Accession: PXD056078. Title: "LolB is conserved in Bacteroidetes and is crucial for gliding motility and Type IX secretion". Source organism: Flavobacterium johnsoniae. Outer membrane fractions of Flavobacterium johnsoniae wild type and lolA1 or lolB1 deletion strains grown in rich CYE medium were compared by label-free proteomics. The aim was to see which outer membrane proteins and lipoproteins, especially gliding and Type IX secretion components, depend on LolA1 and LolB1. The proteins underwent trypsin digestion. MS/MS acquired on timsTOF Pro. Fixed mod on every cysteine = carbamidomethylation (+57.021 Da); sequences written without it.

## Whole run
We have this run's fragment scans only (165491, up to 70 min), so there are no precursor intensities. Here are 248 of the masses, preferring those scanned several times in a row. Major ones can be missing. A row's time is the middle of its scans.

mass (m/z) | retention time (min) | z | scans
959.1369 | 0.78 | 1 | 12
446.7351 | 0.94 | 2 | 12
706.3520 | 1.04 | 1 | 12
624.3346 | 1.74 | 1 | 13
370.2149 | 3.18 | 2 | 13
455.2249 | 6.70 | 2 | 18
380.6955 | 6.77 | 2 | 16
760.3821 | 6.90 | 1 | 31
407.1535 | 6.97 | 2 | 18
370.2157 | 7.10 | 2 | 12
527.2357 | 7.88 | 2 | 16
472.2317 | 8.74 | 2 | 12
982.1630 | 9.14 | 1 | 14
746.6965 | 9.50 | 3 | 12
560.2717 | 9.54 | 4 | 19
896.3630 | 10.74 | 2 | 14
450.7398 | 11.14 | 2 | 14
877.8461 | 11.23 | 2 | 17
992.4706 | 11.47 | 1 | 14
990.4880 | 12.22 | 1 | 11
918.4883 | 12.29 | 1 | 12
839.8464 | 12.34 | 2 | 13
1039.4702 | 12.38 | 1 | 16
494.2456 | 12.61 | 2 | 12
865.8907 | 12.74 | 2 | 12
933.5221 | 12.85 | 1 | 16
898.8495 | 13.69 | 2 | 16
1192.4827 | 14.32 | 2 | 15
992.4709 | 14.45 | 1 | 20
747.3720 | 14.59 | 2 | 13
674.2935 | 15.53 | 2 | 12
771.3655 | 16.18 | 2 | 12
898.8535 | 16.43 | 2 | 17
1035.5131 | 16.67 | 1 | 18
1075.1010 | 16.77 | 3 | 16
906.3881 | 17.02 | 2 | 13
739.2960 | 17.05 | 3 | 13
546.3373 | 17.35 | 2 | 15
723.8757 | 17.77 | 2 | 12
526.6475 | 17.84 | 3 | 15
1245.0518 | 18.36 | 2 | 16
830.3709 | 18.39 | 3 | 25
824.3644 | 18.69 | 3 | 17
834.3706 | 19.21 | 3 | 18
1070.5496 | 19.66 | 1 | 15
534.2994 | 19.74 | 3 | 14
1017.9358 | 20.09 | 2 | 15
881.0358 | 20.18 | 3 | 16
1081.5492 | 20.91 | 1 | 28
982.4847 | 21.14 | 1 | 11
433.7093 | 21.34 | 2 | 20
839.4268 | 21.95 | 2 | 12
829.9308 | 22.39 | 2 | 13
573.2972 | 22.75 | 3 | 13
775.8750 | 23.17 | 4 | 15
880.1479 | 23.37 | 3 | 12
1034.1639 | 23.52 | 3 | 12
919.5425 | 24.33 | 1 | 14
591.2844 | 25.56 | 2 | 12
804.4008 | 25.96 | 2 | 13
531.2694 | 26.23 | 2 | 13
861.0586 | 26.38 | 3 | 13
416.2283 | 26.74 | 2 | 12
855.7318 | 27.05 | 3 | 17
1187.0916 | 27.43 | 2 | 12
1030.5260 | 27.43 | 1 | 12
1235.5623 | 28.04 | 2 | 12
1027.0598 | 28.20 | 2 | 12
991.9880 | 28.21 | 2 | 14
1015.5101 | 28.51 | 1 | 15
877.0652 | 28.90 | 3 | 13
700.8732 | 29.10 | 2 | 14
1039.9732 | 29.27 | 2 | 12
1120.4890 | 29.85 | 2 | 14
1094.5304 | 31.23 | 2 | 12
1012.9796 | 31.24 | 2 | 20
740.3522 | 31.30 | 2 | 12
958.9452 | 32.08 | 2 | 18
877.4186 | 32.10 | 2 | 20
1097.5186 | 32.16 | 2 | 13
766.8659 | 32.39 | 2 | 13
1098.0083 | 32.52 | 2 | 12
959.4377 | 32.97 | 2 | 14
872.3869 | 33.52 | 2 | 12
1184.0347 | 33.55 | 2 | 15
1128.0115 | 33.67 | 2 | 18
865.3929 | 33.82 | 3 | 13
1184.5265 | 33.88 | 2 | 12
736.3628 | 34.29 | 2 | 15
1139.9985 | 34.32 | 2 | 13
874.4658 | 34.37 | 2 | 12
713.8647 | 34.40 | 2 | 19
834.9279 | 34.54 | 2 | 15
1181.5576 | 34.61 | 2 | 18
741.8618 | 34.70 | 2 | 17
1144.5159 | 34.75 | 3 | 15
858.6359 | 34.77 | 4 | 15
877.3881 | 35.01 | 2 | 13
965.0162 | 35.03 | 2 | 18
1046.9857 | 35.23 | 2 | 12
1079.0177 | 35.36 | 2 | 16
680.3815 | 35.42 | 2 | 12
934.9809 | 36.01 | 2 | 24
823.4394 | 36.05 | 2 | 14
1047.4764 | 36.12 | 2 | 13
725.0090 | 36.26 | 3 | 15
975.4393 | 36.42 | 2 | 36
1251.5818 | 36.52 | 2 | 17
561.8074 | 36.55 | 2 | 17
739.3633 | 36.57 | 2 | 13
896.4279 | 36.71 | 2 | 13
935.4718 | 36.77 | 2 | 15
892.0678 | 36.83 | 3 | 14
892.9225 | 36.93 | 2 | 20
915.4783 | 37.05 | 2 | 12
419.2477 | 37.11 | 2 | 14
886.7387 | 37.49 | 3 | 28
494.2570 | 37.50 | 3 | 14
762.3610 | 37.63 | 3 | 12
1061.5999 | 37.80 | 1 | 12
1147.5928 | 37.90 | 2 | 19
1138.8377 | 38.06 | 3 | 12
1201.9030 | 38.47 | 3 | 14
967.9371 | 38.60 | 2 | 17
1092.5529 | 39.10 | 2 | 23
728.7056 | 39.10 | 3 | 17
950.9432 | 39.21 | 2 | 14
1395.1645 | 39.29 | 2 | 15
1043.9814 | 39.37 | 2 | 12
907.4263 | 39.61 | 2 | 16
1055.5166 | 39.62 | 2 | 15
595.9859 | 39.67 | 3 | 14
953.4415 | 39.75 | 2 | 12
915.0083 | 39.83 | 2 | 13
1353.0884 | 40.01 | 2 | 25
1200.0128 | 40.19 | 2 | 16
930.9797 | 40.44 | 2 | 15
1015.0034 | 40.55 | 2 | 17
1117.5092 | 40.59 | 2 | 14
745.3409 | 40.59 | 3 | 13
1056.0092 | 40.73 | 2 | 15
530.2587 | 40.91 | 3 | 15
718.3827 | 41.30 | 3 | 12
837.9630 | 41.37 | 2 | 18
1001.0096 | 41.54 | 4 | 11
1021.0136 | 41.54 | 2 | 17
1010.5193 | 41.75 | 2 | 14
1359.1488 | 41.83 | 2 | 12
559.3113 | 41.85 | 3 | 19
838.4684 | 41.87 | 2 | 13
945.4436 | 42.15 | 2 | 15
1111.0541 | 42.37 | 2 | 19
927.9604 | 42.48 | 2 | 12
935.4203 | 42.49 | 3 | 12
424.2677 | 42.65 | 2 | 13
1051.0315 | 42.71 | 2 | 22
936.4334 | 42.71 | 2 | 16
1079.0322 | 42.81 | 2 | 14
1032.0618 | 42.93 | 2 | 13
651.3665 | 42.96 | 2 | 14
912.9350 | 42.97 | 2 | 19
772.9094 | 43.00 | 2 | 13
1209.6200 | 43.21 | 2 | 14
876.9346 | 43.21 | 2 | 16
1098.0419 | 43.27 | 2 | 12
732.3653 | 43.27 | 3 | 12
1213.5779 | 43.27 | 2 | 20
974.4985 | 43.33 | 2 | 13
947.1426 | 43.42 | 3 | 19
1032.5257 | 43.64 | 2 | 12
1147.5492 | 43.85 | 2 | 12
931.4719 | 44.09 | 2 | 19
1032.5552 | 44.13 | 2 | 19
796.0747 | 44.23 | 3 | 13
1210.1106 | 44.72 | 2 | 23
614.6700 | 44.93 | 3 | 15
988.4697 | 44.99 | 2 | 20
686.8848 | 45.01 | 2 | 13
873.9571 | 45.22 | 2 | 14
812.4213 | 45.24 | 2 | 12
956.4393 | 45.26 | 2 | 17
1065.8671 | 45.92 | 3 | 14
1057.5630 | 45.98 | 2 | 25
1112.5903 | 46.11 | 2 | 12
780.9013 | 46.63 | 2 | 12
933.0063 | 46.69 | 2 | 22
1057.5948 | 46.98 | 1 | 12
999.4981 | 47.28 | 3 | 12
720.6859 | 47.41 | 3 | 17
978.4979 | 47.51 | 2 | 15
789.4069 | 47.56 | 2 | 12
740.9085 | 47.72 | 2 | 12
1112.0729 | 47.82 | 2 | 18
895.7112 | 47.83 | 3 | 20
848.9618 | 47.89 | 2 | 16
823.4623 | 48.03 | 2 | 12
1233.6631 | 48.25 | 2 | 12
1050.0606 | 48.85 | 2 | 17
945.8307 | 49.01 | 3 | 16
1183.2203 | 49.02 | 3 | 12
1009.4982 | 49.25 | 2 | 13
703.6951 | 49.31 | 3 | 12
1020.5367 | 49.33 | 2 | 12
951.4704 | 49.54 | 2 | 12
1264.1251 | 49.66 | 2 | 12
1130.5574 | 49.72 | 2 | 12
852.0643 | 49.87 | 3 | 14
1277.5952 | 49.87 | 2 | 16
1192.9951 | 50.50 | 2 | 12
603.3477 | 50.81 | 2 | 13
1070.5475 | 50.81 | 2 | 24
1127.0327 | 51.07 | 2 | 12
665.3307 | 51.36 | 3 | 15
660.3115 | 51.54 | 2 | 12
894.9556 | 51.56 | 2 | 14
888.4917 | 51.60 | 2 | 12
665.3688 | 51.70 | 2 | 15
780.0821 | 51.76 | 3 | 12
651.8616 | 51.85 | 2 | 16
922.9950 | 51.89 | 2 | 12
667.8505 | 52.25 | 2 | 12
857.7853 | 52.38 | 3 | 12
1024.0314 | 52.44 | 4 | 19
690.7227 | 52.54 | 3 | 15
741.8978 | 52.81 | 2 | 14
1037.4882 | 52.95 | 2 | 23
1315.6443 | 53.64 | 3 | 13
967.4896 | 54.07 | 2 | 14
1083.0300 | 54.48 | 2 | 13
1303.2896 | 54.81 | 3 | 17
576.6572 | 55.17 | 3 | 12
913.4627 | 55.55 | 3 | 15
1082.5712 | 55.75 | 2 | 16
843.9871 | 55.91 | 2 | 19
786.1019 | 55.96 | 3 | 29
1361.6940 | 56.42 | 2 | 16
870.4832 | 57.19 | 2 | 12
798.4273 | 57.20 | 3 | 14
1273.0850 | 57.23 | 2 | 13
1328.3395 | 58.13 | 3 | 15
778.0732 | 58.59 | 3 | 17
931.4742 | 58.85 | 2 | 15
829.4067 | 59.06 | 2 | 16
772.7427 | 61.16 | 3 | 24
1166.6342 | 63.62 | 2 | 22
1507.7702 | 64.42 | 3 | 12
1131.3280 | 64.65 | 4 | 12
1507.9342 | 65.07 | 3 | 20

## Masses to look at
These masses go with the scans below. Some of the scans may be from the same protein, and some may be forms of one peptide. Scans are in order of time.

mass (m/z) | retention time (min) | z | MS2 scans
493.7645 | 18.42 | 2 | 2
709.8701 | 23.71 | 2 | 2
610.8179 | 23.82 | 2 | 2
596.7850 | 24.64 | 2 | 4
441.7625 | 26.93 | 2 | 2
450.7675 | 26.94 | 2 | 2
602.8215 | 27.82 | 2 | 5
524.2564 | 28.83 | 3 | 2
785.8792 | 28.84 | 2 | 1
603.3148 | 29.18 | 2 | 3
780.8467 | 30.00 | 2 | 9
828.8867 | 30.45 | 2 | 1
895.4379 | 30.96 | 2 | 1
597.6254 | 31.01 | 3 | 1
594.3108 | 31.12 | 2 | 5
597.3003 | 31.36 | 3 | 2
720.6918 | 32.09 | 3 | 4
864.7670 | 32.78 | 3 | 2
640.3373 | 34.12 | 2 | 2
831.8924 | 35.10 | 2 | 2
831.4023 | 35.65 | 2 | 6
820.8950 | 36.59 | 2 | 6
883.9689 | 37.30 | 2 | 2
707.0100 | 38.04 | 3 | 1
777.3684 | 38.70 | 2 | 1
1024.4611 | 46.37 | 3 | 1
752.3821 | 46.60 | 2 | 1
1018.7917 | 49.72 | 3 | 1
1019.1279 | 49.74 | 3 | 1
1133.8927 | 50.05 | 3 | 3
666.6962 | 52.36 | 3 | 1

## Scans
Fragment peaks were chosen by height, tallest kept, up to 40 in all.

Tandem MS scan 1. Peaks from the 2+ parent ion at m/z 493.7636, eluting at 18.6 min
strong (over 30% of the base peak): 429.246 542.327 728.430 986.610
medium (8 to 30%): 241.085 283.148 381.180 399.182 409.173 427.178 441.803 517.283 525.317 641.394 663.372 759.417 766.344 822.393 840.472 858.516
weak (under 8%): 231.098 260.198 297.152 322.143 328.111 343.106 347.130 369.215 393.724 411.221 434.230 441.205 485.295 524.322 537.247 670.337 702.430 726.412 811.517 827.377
Proposed peptide: EESVLPGQK
Match confidence: confident, 99%
Source protein: SusC-like TonB-dependent receptor (Fjoh_3882, A5FD25)
Interpreted peaks: y(4) at 429.25; y(5) at 542.33; y(6) at 641.39; y(7) at 728.43; b(2)-H2O at 241.09; b(3)-H2O at 328.11; b(4)-H2O at 427.18; b(8)-H2O at 822.39; a(2) at 231.10

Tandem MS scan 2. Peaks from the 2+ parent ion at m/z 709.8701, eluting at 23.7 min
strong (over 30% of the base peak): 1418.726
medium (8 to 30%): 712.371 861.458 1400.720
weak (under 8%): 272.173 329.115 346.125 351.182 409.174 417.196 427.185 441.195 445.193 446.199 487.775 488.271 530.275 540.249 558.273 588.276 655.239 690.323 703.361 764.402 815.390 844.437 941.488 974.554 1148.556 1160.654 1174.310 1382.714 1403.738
Compared with scan 1, this peptide measures about 432.21 Da heavier. Moved by the same mass: that scan's y(4) to 861.46 (y(7) here), y(5) to 974.55 (y(8) here), y(7) to 1160.65 (y(10) here).
Proposed peptide: EESVLPGQKFER
Match confidence: probable, 90%
Source protein: SusC-like TonB-dependent receptor (Fjoh_3882, A5FD25)
Interpreted peaks: y(6) at 764.40; y(7) at 861.46; y(8) at 974.55; y(8)++ at 487.78; y(10) at 1160.65; b(3) at 346.13; b(4) at 445.19; b(5) at 558.27; y(7)-NH3 at 844.44; b(4)-H2O at 427.19; a(4) at 417.20; p at 1418.73

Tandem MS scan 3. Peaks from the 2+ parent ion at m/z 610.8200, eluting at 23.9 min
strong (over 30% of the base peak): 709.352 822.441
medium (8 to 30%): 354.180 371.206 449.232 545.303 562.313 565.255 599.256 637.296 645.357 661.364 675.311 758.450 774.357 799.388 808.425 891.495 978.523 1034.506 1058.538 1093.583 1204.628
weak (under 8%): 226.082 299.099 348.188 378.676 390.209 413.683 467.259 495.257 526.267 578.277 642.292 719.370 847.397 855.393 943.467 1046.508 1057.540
Proposed peptide: GANGVIM[+15.9949]ITSNK
Match confidence: confident, 99%
Source protein: SusC-like TonB-dependent receptor (Fjoh_3882, A5FD25)
Interpreted peaks: y(3) at 348.19; y(4) at 449.23; y(5) at 562.31; y(6) at 709.35; y(7) at 822.44; y(9) at 978.52; y(5)-NH3 at 545.30; y(6)-CH4SO at 645.36; b(3)-NH3 at 226.08; b(6)-NH3 at 495.26; b(7)-NH3 at 642.29; b(10)-NH3 at 943.47

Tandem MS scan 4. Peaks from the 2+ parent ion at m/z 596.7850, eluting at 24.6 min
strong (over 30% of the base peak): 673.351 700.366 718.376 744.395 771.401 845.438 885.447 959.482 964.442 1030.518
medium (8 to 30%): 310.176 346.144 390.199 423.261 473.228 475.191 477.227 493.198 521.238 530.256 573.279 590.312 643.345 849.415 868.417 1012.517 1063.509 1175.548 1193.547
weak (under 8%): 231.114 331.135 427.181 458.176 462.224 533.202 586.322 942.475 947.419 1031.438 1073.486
Proposed peptide: GSYNAGLGYYK
Match confidence: confident, 99%
Source protein: SusC-like TonB-dependent receptor (Fjoh_3882, A5FD25)
Interpreted peaks: y(2) at 310.18; y(4) at 530.26; y(5) at 643.35; y(6) at 700.37; y(7) at 771.40; y(8) at 885.45; y(8)-NH3 at 868.42; b(5)-H2O at 475.19; b(6)-NH3 at 533.20
Likely also present: MVDMQLSNEK [z=2] - b(2) at 231.11; b(3) at 346.14; y(3) at 390.20; y(4) at 477.23; y(5) at 590.31; y(6) at 718.38; y(7) at 849.42; y(8) at 964.44; y(9) at 1063.51

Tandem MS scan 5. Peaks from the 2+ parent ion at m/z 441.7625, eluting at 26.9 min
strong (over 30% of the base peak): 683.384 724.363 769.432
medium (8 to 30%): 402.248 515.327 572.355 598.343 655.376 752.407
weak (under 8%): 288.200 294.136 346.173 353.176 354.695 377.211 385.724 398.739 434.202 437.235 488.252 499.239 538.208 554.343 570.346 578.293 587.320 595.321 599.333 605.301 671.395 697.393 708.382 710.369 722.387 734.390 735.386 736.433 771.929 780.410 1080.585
Proposed peptide: LNT[-18.0106]GLNLR
Match confidence: probable, 90%
Source protein: SusC-like TonB-dependent receptor (Fjoh_3882, A5FD25)
Interpreted peaks: y(2) at 288.20; y(3) at 402.25; y(4) at 515.33; y(5) at 572.36; y(6) at 655.38; y(7) at 769.43; b(6) at 595.32; y(7)-NH3 at 752.41; b(6)-NH3 at 578.29

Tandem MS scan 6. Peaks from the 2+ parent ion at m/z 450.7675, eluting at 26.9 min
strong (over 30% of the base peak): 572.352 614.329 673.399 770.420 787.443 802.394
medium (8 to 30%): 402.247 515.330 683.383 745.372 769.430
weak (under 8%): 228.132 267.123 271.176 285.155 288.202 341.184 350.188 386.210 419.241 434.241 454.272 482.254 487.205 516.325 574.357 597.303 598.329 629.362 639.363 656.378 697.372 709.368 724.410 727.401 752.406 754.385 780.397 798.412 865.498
Against scan 5, the neutral mass is about 18.01 Da heavier. The peaks in common include that scan's y(2), y(3), y(4) and y(5). Moved by the same mass: scan 5's y(6) to 673.40, y(7) to 787.44.
Proposed peptide: LNTGLNLR
Match confidence: confident, 99%
Source protein: SusC-like TonB-dependent receptor (Fjoh_3882, A5FD25)
Interpreted peaks: y(2) at 288.20; y(3) at 402.25; y(4) at 515.33; y(5) at 572.35; y(6) at 673.40; y(7) at 787.44; b(2) at 228.13; y(2)-NH3 at 271.18; y(6)-NH3 at 656.38; y(7)-H2O at 769.43; y(7)-NH3 at 770.42; int. GLN at 285.16

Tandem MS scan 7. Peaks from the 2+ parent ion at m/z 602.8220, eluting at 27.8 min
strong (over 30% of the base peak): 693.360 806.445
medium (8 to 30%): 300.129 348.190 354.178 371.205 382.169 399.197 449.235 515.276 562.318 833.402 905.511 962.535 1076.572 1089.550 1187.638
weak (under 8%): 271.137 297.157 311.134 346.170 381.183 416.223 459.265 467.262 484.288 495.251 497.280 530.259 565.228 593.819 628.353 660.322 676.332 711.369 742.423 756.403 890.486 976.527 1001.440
Compared with scan 3, this peptide measures about 16.00 Da lighter. Recurring here: that scan's y(3), y(4) and y(5). Moved by the same mass: scan 3's y(6) to 693.36, y(7) to 806.45, y(9) to 962.54.
Proposed peptide: GANGVIMITSNK
Match confidence: confident, 99%
Source protein: SusC-like TonB-dependent receptor (Fjoh_3882, A5FD25)
Interpreted peaks: y(3) at 348.19; y(4) at 449.24; y(5) at 562.32; y(6) at 693.36; y(7) at 806.45; y(8) at 905.51; y(9) at 962.54; y(10) at 1076.57; b(4) at 300.13; b(5) at 399.20; b(8) at 756.40; y(6)-NH3 at 676.33; b(5)-H2O at 381.18; b(5)-NH3 at 382.17; b(6)-NH3 at 495.25; a(5) at 371.21; p-H2O++ at 593.82; int. IMIT at 459.27

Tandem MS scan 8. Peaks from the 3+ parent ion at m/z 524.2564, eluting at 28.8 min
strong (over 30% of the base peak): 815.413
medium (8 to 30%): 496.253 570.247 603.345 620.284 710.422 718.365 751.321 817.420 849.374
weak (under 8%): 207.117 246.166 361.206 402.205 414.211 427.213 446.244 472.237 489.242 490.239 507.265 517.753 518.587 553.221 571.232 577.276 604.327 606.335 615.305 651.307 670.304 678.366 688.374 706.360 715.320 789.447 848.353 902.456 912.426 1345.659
Proposed peptide: QVFGKYPMMNAER
Match confidence: probable, 90%
Source protein: SusC-like TonB-dependent receptor (Fjoh_3882, A5FD25)
Interpreted peaks: y(4) at 489.24; y(5) at 620.28; y(6) at 751.32; b(4)-H2O at 414.21; b(6)-NH3 at 706.36; b(7)-NH3++ at 402.21; p-NH3+++ at 518.59

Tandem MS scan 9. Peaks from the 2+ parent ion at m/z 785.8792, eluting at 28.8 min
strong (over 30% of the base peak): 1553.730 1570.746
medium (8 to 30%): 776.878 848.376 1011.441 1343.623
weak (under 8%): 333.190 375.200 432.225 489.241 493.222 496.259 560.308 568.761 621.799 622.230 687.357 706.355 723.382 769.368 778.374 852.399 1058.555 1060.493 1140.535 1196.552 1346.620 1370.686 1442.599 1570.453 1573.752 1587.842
Proposed peptide: QVFGKYPMMNAER
Match confidence: confident, 99%
Source protein: SusC-like TonB-dependent receptor (Fjoh_3882, A5FD25)
Interpreted peaks: y(4) at 489.24; y(7) at 848.38; y(8) at 1011.44; y(11) at 1343.62; b(3) at 375.20; b(4) at 432.23; b(6) at 723.38; b(10) at 1196.55; b(6)-NH3 at 706.36; p-H2O++ at 776.88; p at 1570.75; int. FGK at 333.19; int. FGKY at 496.26

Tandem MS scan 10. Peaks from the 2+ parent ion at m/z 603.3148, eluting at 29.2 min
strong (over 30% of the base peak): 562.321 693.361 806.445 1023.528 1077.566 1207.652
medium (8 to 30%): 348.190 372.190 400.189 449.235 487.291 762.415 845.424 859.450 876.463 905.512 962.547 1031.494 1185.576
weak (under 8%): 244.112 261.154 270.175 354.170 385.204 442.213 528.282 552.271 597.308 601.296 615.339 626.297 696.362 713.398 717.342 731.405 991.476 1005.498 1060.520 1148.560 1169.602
Relative to scan 7, the neutral mass is about 0.99 Da heavier. The peaks in common include that scan's y(3), y(4), y(5), y(6), y(7), y(8) and y(9). Moved by the same mass: that scan's b(5) to 400.19, y(10) to 1077.57.
Proposed peptide: GAN[+0.9840]GVIMITSNK
Match confidence: confident, 99%
Source protein: SusC-like TonB-dependent receptor (Fjoh_3882, A5FD25)
Interpreted peaks: y(2) at 261.15; y(3) at 348.19; y(4) at 449.24; y(5) at 562.32; y(6) at 693.36; y(7) at 806.45; y(8) at 905.51; y(9) at 962.55; y(10) at 1077.57; b(5) at 400.19; y(10)-NH3 at 1060.52; b(7)-H2O at 626.30; a(5) at 372.19

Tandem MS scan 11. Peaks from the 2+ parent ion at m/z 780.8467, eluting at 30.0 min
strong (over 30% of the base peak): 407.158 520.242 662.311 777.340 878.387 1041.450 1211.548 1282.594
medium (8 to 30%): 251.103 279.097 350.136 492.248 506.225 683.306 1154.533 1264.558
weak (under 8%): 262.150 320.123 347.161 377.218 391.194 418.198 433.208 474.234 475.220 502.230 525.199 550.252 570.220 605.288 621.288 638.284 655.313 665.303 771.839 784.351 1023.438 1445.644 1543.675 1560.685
Proposed peptide: DYAGLYTDGVDESR
Match confidence: confident, 99%
Source protein: SusC-like TonB-dependent receptor (Fjoh_3882, A5FD25)
Interpreted peaks: y(2) at 262.15; y(3) at 391.19; y(4) at 506.23; y(5) at 605.29; y(6) at 662.31; y(7) at 777.34; y(8) at 878.39; y(9) at 1041.45; y(10) at 1154.53; y(11) at 1211.55; y(12) at 1282.59; y(13) at 1445.64; b(2) at 279.10; b(3) at 350.14; b(4) at 407.16; b(5) at 520.24; b(6) at 683.31; b(7) at 784.35; y(9)-H2O at 1023.44; b(5)-H2O at 502.23; b(6)-H2O at 665.30; a(2) at 251.10; a(5) at 492.25; a(6) at 655.31; p-H2O++ at 771.84; p at 1560.69

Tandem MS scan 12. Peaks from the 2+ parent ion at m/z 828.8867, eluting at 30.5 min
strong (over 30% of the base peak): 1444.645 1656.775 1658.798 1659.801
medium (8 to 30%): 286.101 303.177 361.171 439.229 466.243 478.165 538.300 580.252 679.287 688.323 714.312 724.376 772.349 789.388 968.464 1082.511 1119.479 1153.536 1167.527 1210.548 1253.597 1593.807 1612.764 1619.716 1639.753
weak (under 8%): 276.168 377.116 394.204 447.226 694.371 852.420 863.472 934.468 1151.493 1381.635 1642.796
Proposed peptide: IVSM[+15.9949]GADDQWVYTR
Match confidence: confident, 99%
Source protein: SusC-like TonB-dependent receptor (Fjoh_3882, A5FD25)
Interpreted peaks: y(2) at 276.17; y(3) at 439.23; y(4) at 538.30; y(5) at 724.38; y(6) at 852.42; y(8) at 1082.51; y(9) at 1153.54; y(10) at 1210.55; y(11)++ at 679.29; y(12) at 1444.65; y(13)++ at 772.35; b(4) at 447.23; b(10) at 1119.48; b(12) at 1381.64; y(12)-NH3++ at 714.31; p at 1656.78

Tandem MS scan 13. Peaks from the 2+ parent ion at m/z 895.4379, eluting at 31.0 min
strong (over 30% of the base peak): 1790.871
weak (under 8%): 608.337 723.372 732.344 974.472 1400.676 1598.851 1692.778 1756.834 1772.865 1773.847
Proposed peptide: KNQQATFSYNGFSGIK
Match confidence: possible, 60%
Other candidates: anything else (possible, 40%)
Source protein: SusC-like TonB-dependent receptor (Fjoh_3882, A5FD25), if the peptide is right
Interpreted peaks: y(6) at 608.34

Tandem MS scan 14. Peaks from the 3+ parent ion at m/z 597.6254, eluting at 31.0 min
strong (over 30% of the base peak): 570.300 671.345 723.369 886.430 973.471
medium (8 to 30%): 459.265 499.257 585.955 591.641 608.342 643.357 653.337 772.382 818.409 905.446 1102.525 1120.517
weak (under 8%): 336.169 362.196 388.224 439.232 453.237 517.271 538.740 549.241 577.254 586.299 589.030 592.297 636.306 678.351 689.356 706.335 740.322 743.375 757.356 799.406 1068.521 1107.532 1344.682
Proposed peptide: KNQQATFSYN[+0.9840]GFSGIK
Match confidence: probable, 90%
Source protein: SusC-like TonB-dependent receptor (Fjoh_3882, A5FD25)
Interpreted peaks: y(6) at 608.34; y(7) at 723.37; y(8) at 886.43; y(9) at 973.47; y(10) at 1120.52; b(4) at 499.26; b(5) at 570.30; b(6) at 671.35; b(7) at 818.41; b(8) at 905.45; b(9) at 1068.52; y(7)-NH3 at 706.34; y(10)-H2O at 1102.53; b(6)-H2O at 653.34

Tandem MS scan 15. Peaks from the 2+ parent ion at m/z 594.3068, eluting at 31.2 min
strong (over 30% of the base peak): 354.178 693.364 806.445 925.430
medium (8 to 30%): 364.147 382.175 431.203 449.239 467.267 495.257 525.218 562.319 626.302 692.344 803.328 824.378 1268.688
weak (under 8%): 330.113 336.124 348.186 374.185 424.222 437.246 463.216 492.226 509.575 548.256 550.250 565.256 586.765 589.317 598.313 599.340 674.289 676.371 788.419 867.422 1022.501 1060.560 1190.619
Proposed peptide: GAN[-17.0265]GVIMITSNK
Match confidence: unlikely, 35%
Other candidates: anything else (likely, 65%)
Source protein: SusC-like TonB-dependent receptor (Fjoh_3882, A5FD25), if the peptide is right
Interpreted peaks: y(3) at 348.19; y(4) at 449.24; y(5) at 562.32; y(6) at 693.36; y(7) at 806.45; b(5) at 382.18; b(6) at 495.26; b(7) at 626.30; y(7)-H2O at 788.42; a(5) at 354.18

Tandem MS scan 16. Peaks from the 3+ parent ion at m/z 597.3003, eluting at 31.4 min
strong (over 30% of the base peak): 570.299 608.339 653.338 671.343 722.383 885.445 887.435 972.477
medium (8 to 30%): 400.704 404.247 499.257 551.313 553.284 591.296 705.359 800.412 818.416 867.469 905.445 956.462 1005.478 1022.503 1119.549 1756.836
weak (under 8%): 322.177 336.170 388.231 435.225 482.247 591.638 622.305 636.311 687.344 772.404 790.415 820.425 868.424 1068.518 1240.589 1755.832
Against scan 14, the neutral mass is about 0.98 Da lighter. Recurring here: that scan's b(4), b(5), b(6), b(7), b(8), b(9) and y(6). Shifted by that mass: that scan's y(7) to 722.38, y(8) to 885.45, y(9) to 972.48, y(10) to 1119.55.
Proposed peptide: KNQQATFSYNGFSGIK
Match confidence: confident, 99%
Source protein: SusC-like TonB-dependent receptor (Fjoh_3882, A5FD25)
Interpreted peaks: y(4) at 404.25; y(5) at 551.31; y(6) at 608.34; y(7) at 722.38; y(8) at 885.45; y(9) at 972.48; y(10) at 1119.55; b(4) at 499.26; b(5) at 570.30; b(6) at 671.34; b(7) at 818.42; b(8) at 905.45; b(9) at 1068.52; y(7)-NH3 at 705.36; y(8)-NH3 at 868.42; b(6)-H2O at 653.34; b(7)-H2O at 800.41; b(7)-H2O++ at 400.70; b(8)-H2O at 887.44; a(7) at 790.42; p-H2O+++ at 591.30

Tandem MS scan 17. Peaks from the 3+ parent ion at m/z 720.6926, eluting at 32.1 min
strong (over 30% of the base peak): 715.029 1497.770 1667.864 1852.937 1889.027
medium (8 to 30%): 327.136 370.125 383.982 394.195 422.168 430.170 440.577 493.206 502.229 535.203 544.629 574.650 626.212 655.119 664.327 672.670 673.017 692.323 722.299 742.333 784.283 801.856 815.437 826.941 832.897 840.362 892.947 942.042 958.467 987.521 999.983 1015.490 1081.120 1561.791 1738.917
Against scan 4, the neutral mass is about 967.50 Da heavier. Moved by the same mass: that scan's y(4) to 1497.77 (y(13) here), y(6) to 1667.86 (y(15) here), y(7) to 1738.92 (y(16) here), y(8) to 1852.94 (y(17) here).
Proposed peptide: GSYNAGLGYYKEESVLPGQK
Match confidence: possible, 60%
Other candidates: anything else (possible, 40%)
Source protein: SusC-like TonB-dependent receptor (Fjoh_3882, A5FD25), if the peptide is right
Interpreted peaks: y(13) at 1497.77; y(15) at 1667.86; y(16) at 1738.92; y(17) at 1852.94; b(4) at 422.17; b(5) at 493.21; y(18)-NH3++ at 999.98; p-NH3+++ at 715.03; int. YY at 327.14

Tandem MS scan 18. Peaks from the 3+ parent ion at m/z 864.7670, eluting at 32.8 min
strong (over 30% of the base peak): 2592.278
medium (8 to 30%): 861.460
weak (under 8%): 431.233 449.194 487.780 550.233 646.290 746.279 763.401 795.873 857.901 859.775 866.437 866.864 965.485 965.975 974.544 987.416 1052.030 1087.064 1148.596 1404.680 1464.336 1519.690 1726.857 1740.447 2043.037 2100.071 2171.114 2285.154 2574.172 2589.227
Against scan 2, the neutral mass is about 1173.55 Da heavier. The peaks in common include scan 2's y(7), y(8) and y(8)++. Moved by the same mass: scan 2's b(3) to 1519.69 (b(14) here).
Proposed peptide: GSYNAGLGYYKEESVLPGQKFER
Match confidence: probable, 90%
Source protein: SusC-like TonB-dependent receptor (Fjoh_3882, A5FD25)
Interpreted peaks: y(7) at 861.46; y(7)++ at 431.23; y(8) at 974.54; y(8)++ at 487.78; y(16)++ at 965.49; y(17) at 2043.04; y(18) at 2100.07; y(19) at 2171.11; y(20) at 2285.15; b(6) at 550.23; b(14) at 1519.69; b(7)-NH3 at 646.29; b(16)-NH3++ at 857.90; p at 2592.28

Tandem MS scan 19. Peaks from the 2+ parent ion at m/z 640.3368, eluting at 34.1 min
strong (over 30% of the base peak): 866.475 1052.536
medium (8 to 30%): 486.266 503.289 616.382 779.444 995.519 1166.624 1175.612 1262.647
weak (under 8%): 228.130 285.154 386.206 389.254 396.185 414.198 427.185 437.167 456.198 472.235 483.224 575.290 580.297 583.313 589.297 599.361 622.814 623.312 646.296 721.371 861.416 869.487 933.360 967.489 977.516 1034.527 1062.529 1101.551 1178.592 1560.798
Proposed peptide: NLGESYINLTR
Match confidence: confident, 99%
Source protein: SusC-like TonB-dependent receptor (Fjoh_3882, A5FD25)
Interpreted peaks: y(3) at 389.25; y(4) at 503.29; y(5) at 616.38; y(6) at 779.44; y(7) at 866.48; y(8) at 995.52; y(9) at 1052.54; y(10)++ at 583.31; b(2) at 228.13; b(3) at 285.15; b(4) at 414.20; y(4)-NH3 at 486.27; y(5)-NH3 at 599.36; y(8)-H2O at 977.52; y(9)-H2O at 1034.53; b(4)-H2O at 396.19; b(5)-H2O at 483.22; b(6)-H2O at 646.30; a(4) at 386.21; int. GESY at 437.17

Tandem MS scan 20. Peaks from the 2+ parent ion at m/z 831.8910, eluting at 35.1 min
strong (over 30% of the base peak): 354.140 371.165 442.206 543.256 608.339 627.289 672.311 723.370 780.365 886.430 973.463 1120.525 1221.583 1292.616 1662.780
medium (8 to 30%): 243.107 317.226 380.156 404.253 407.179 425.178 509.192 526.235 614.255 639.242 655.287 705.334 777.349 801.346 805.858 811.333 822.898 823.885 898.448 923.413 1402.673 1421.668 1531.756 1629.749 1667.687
Compared with scan 14, this peptide measures about 128.09 Da lighter. The peaks in common include scan 14's y(6), y(7), y(8), y(9) and y(10). Moved by the same mass: scan 14's b(4) to 371.17 (b(3) here), b(5) to 442.21 (b(4) here), b(6) to 543.26 (b(5) here), b(8) to 777.35 (b(7) here).
Proposed peptide: NQQATFSYN[+0.9840]GFSGIK
Match confidence: confident, 99%
Source protein: SusC-like TonB-dependent receptor (Fjoh_3882, A5FD25)
Interpreted peaks: y(4) at 404.25; y(6) at 608.34; y(7) at 723.37; y(8) at 886.43; y(9) at 973.46; y(10) at 1120.53; y(11) at 1221.58; y(12) at 1292.62; b(2) at 243.11; b(3) at 371.17; b(4) at 442.21; b(5) at 543.26; b(7) at 777.35; y(13)-H2O at 1402.67; b(3)-NH3 at 354.14; b(4)-NH3 at 425.18; b(5)-NH3 at 526.24; b(6)-H2O at 672.31; p-H2O++ at 822.90; p at 1662.78

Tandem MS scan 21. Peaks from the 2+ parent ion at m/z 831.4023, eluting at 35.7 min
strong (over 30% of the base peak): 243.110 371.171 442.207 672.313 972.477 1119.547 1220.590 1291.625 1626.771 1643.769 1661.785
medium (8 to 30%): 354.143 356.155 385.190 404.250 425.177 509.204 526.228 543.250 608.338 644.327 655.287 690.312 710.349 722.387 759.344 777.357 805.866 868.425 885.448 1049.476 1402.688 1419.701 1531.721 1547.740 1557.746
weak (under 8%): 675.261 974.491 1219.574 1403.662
Relative to scan 20, this peptide measures about 0.98 Da lighter. Shared peaks include scan 20's b(2), b(3), b(4), b(5), b(7), y(4) and y(6). Moved by the same mass: that scan's y(7) to 722.39, y(8) to 885.45, y(9) to 972.48, y(10) to 1119.55, y(11) to 1220.59.
Proposed peptide: NQQATFSYNGFSGIK
Match confidence: confident, 99%
Source protein: SusC-like TonB-dependent receptor (Fjoh_3882, A5FD25)
Interpreted peaks: y(4) at 404.25; y(6) at 608.34; y(7) at 722.39; y(8) at 885.45; y(9) at 972.48; y(10) at 1119.55; y(11) at 1220.59; y(12) at 1291.63; y(13) at 1419.70; y(13)++ at 710.35; y(14) at 1547.74; b(2) at 243.11; b(3) at 371.17; b(4) at 442.21; b(5) at 543.25; b(6) at 690.31; b(7) at 777.36; y(8)-NH3 at 868.43; y(13)-NH3 at 1402.69; b(3)-NH3 at 354.14; b(4)-NH3 at 425.18; b(5)-NH3 at 526.23; b(6)-H2O at 672.31; b(7)-H2O at 759.34; p at 1661.79

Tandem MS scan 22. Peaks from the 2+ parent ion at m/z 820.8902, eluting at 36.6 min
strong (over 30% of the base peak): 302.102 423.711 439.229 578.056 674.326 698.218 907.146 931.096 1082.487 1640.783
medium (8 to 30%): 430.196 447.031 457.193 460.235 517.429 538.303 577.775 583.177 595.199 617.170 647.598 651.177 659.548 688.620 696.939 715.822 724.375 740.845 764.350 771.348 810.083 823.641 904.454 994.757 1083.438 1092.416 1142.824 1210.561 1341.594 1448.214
Against scan 12, this peptide measures about 15.99 Da lighter. Recurring here: scan 12's y(3), y(4), y(5), y(8) and y(10). Moved by the same mass, divided by the ion's charge: scan 12's y(13)++ to 764.35.
Proposed peptide: IVSMGADDQWVYTR
Match confidence: confident, 99%
Source protein: SusC-like TonB-dependent receptor (Fjoh_3882, A5FD25)
Interpreted peaks: y(3) at 439.23; y(4) at 538.30; y(5) at 724.38; y(8) at 1082.49; y(10) at 1210.56; y(11) at 1341.59; y(13)++ at 764.35; b(7) at 674.33; b(8)-H2O at 771.35; p at 1640.78

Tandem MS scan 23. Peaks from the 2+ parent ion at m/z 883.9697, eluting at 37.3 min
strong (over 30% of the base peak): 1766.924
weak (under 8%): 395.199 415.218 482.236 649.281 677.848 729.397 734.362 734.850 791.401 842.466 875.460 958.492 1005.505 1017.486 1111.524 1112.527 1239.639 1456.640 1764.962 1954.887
Proposed peptide: SVDILKDASATAIYGSR
Match confidence: probable, 90%
Source protein: SusC-like TonB-dependent receptor (Fjoh_3882, A5FD25)
Interpreted peaks: y(4) at 482.24; y(11) at 1111.52; y(12) at 1239.64; b(4) at 415.22; b(8) at 842.47; p-NH3++ at 875.46; p at 1766.92; y(11) M+1 at 1112.53

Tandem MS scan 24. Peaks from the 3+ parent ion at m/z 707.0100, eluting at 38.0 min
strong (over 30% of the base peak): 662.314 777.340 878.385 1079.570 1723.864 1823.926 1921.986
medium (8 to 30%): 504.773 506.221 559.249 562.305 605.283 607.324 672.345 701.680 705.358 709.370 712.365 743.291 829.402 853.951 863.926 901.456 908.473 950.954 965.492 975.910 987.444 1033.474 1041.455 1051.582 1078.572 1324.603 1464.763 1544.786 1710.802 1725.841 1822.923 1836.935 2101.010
Relative to scan 11, this peptide measures about 558.33 Da heavier. Recurring here: that scan's y(4), y(5), y(6), y(7), y(8) and y(9). Shifted by that mass: that scan's b(3) to 908.47 (b(8) here), b(4) to 965.49 (b(9) here), b(5) to 1078.57 (b(10) here).
Proposed peptide: FAALRDYAGLYTDGVDESR
Match confidence: confident, 99%
Source protein: SusC-like TonB-dependent receptor (Fjoh_3882, A5FD25)
Interpreted peaks: y(4) at 506.22; y(5) at 605.28; y(6) at 662.31; y(7) at 777.34; y(8) at 878.39; y(9) at 1041.46; y(17)++ at 950.95; b(8) at 908.47; b(9) at 965.49; b(10) at 1078.57; b(16)-H2O at 1710.80

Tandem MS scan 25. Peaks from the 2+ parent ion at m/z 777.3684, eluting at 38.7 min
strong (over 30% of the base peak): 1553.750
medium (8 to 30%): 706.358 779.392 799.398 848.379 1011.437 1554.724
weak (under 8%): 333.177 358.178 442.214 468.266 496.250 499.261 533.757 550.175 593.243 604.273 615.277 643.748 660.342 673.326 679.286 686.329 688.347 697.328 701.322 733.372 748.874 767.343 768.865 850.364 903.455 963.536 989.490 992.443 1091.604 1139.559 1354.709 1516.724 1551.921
Against scan 9, this peptide measures about 17.02 Da lighter. Recurring here: scan 9's y(7) and y(8). Shifted by that mass: that scan's b(3) to 358.18, b(6) to 706.36.
Proposed peptide: [-17.0265]-QVFGKYPMMNAER
Match confidence: probable, 90%
Source protein: SusC-like TonB-dependent receptor (Fjoh_3882, A5FD25)
Interpreted peaks: y(7) at 848.38; y(8) at 1011.44; b(3) at 358.18; b(6) at 706.36; b(6)-H2O at 688.35; p-NH3++ at 768.87

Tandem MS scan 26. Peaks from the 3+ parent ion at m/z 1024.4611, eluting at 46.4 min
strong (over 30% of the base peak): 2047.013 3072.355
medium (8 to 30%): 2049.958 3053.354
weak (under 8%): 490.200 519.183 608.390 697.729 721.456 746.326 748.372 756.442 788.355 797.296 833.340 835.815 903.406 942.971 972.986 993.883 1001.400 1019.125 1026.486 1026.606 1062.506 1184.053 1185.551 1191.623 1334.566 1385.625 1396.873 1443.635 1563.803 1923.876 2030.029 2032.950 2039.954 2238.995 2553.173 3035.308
Proposed peptide: STNTDWQDSLYGAGEM[+15.9949]ISHDVSVAGGTEK
Match confidence: probable, 90%
Source protein: SusC-like TonB-dependent receptor (Fjoh_3882, A5FD25)
Interpreted peaks: y(8) at 748.37; y(15)++ at 788.36; y(19) at 1923.88; y(21)++ at 1062.51; y(22) at 2239.00; y(23)++ at 1184.05; y(24) at 2553.17; b(7) at 833.34

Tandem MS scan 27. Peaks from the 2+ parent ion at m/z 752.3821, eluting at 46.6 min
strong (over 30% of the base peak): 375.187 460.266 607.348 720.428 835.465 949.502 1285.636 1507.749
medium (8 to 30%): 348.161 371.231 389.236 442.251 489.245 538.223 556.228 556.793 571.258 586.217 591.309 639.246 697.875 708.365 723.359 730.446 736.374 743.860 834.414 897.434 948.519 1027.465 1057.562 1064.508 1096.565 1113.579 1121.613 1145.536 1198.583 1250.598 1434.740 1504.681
Proposed peptide: AFSSYNNIFAELK
Match confidence: probable, 90%
Source protein: SusC-like TonB-dependent receptor (Fjoh_3882, A5FD25)
Interpreted peaks: y(3) at 389.24; y(5) at 607.35; y(6) at 720.43; y(8) at 948.52; y(11) at 1285.64; y(3)-H2O at 371.23; b(5)-H2O at 538.22; b(9)-NH3 at 1027.47; p-NH3++ at 743.86; int. NNIF at 489.25

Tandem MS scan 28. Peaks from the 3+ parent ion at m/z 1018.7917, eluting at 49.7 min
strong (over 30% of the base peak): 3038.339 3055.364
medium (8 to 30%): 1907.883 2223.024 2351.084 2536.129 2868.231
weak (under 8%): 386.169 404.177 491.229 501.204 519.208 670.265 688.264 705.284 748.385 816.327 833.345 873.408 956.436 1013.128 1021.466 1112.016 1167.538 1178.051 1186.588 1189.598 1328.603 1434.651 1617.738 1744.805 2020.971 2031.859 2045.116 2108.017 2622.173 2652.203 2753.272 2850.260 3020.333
Proposed peptide: STNTDW[+15.9949]Q[-17.0265]DSLYGAGEMISHDVSVAGGTEK
Match confidence: possible, 40%
Other candidates: anything else (possible, 60%)
Source protein: SusC-like TonB-dependent receptor (Fjoh_3882, A5FD25), if the peptide is right
Interpreted peaks: y(8) at 748.39; y(12) at 1186.59; y(18) at 1744.81; y(19) at 1907.88; y(20) at 2020.97; y(21) at 2108.02; y(22) at 2223.02; y(22)++ at 1112.02; y(23)++ at 1167.54; y(24) at 2536.13; b(4) at 404.18; b(5) at 519.21; b(4)-H2O at 386.17

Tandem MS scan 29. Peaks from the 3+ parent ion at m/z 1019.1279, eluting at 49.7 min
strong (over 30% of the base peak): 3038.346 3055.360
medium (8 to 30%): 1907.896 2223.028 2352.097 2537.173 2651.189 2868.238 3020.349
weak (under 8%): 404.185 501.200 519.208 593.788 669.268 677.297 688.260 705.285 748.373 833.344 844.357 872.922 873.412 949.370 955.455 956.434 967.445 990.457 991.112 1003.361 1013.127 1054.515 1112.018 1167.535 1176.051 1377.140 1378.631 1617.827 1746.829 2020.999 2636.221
Against scan 26, this peptide measures about 16.00 Da lighter. The peaks in common include scan 26's b(7) and y(8). Moved by the same mass, divided by the ion's charge: scan 26's y(19) to 1907.90, y(21)++ to 1054.52, y(22) to 2223.03, y(23)++ to 1176.05, y(24) to 2537.17.
Proposed peptide: STNTDWQDSLYGAGEMISHDVSVAGGTEK
Match confidence: probable, 90%
Source protein: SusC-like TonB-dependent receptor (Fjoh_3882, A5FD25)
Interpreted peaks: y(8) at 748.37; y(12)++ at 593.79; y(18)++ at 872.92; y(19) at 1907.90; y(20) at 2021.00; y(21)++ at 1054.52; y(22) at 2223.03; y(22)++ at 1112.02; y(23)++ at 1176.05; y(24) at 2537.17; y(26)++ at 1377.14; y(27)+++ at 956.43; b(4) at 404.19; b(5) at 519.21; b(6) at 705.29; b(7) at 833.34; y(23)-NH3++ at 1167.54; b(5)-H2O at 501.20; b(6)-NH3 at 688.26; a(6) at 677.30; p-H2O+++ at 1013.13; p at 3055.36

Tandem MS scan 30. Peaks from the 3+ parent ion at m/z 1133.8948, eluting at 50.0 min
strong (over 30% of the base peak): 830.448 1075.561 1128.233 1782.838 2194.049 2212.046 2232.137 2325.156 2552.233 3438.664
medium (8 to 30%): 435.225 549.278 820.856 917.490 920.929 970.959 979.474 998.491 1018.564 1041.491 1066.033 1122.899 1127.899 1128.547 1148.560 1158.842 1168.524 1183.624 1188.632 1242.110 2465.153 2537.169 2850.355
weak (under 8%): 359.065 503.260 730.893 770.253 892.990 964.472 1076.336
Proposed peptide: IGFTTNSNYAVTNGDNIGTGTILGTSPLANPYR
Match confidence: probable, 90%
Source protein: SusC-like TonB-dependent receptor (Fjoh_3882, A5FD25)
Interpreted peaks: y(4) at 549.28; y(7) at 830.45; y(8) at 917.49; y(10) at 1075.56; y(11) at 1188.63; y(21)++ at 1066.03; y(22) at 2232.14; b(17) at 1782.84; b(22) at 2212.05; b(23) at 2325.16; b(22)-H2O at 2194.05; b(25)-H2O at 2465.15; b(26)-H2O at 2552.23; p-H2O+++ at 1127.90; p-NH3+++ at 1128.23; int. YAVT at 435.23

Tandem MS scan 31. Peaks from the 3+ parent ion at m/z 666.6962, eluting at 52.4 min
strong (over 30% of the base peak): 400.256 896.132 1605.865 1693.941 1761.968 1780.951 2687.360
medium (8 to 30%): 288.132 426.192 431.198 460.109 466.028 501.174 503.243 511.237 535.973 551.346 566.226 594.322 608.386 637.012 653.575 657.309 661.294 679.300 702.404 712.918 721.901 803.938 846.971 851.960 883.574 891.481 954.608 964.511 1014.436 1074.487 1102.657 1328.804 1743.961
Proposed peptide: AFSSYNNIFAELKIPGVK
Match confidence: probable, 90%
Source protein: SusC-like TonB-dependent receptor (Fjoh_3882, A5FD25)
Interpreted peaks: y(4) at 400.26; y(8) at 883.57; y(9) at 954.61; y(10)++ at 551.35; y(12) at 1328.80; y(15)++ at 846.97; y(13)-H2O++ at 712.92; y(16)-H2O at 1761.97; b(3)-H2O at 288.13

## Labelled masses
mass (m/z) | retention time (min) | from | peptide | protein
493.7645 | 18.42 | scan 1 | EESVLPGQK | SusC-like TonB-dependent receptor (A5FD25)
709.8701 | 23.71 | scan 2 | EESVLPGQKFER | SusC-like TonB-dependent receptor (A5FD25)
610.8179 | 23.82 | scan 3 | GANGVIM[+15.9949]ITSNK | SusC-like TonB-dependent receptor (A5FD25)
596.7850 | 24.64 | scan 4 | GSYNAGLGYYK | SusC-like TonB-dependent receptor (A5FD25)
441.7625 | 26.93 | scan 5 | LNT[-18.0106]GLNLR | SusC-like TonB-dependent receptor (A5FD25)
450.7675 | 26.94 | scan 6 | LNTGLNLR | SusC-like TonB-dependent receptor (A5FD25)
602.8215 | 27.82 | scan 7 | GANGVIMITSNK | SusC-like TonB-dependent receptor (A5FD25)
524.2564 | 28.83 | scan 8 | QVFGKYPMMNAER | SusC-like TonB-dependent receptor (A5FD25)
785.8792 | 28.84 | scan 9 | QVFGKYPMMNAER | SusC-like TonB-dependent receptor (A5FD25)
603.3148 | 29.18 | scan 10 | GAN[+0.9840]GVIMITSNK | SusC-like TonB-dependent receptor (A5FD25)
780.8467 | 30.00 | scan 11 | DYAGLYTDGVDESR | SusC-like TonB-dependent receptor (A5FD25)
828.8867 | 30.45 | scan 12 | IVSM[+15.9949]GADDQWVYTR | SusC-like TonB-dependent receptor (A5FD25)
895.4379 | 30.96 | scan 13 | KNQQATFSYNGFSGIK (uncertain) | SusC-like TonB-dependent receptor (A5FD25), if the peptide is right
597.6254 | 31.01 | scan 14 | KNQQATFSYN[+0.9840]GFSGIK | SusC-like TonB-dependent receptor (A5FD25)
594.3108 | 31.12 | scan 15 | GAN[-17.0265]GVIMITSNK (only a guess) | SusC-like TonB-dependent receptor (A5FD25), if the peptide is right
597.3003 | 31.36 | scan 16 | KNQQATFSYNGFSGIK | SusC-like TonB-dependent receptor (A5FD25)
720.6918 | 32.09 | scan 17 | GSYNAGLGYYKEESVLPGQK (uncertain) | SusC-like TonB-dependent receptor (A5FD25), if the peptide is right
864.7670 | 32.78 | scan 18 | GSYNAGLGYYKEESVLPGQKFER | SusC-like TonB-dependent receptor (A5FD25)
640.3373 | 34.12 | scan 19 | NLGESYINLTR | SusC-like TonB-dependent receptor (A5FD25)
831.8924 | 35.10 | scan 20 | NQQATFSYN[+0.9840]GFSGIK | SusC-like TonB-dependent receptor (A5FD25)
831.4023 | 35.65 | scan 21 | NQQATFSYNGFSGIK | SusC-like TonB-dependent receptor (A5FD25)
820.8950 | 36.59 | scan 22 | IVSMGADDQWVYTR | SusC-like TonB-dependent receptor (A5FD25)
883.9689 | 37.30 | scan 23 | SVDILKDASATAIYGSR | SusC-like TonB-dependent receptor (A5FD25)
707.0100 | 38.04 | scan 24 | FAALRDYAGLYTDGVDESR | SusC-like TonB-dependent receptor (A5FD25)
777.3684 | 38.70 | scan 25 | [-17.0265]-QVFGKYPMMNAER | SusC-like TonB-dependent receptor (A5FD25)
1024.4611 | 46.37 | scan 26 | STNTDWQDSLYGAGEM[+15.9949]ISHDVSVAGGTEK | SusC-like TonB-dependent receptor (A5FD25)
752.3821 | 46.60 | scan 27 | AFSSYNNIFAELK | SusC-like TonB-dependent receptor (A5FD25)
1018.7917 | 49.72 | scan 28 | STNTDW[+15.9949]Q[-17.0265]DSLYGAGEMISHDVSVAGGTEK (only a guess) | SusC-like TonB-dependent receptor (A5FD25), if the peptide is right
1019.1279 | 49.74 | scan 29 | STNTDWQDSLYGAGEMISHDVSVAGGTEK | SusC-like TonB-dependent receptor (A5FD25)
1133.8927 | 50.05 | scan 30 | IGFTTNSNYAVTNGDNIGTGTILGTSPLANPYR | SusC-like TonB-dependent receptor (A5FD25)
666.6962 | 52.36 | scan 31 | AFSSYNNIFAELKIPGVK | SusC-like TonB-dependent receptor (A5FD25)

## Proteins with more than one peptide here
- Scans 1, 2, 3, 4, 5, 6, 7, 8, 9, 10, 11, 12, 14, 16, 18, 19, 20, 21, 22, 23, 24, 25, 26, 27, 29, 30 and 31: 18 peptides of SusC-like TonB-dependent receptor (Fjoh_3882, A5FD25). These scans cover residues 208-236, 239-338, 355-387, 395-408, 413-441 and 447-454 of its 1030 residues. Scans 13, 15, 17 and 28 may belong here too.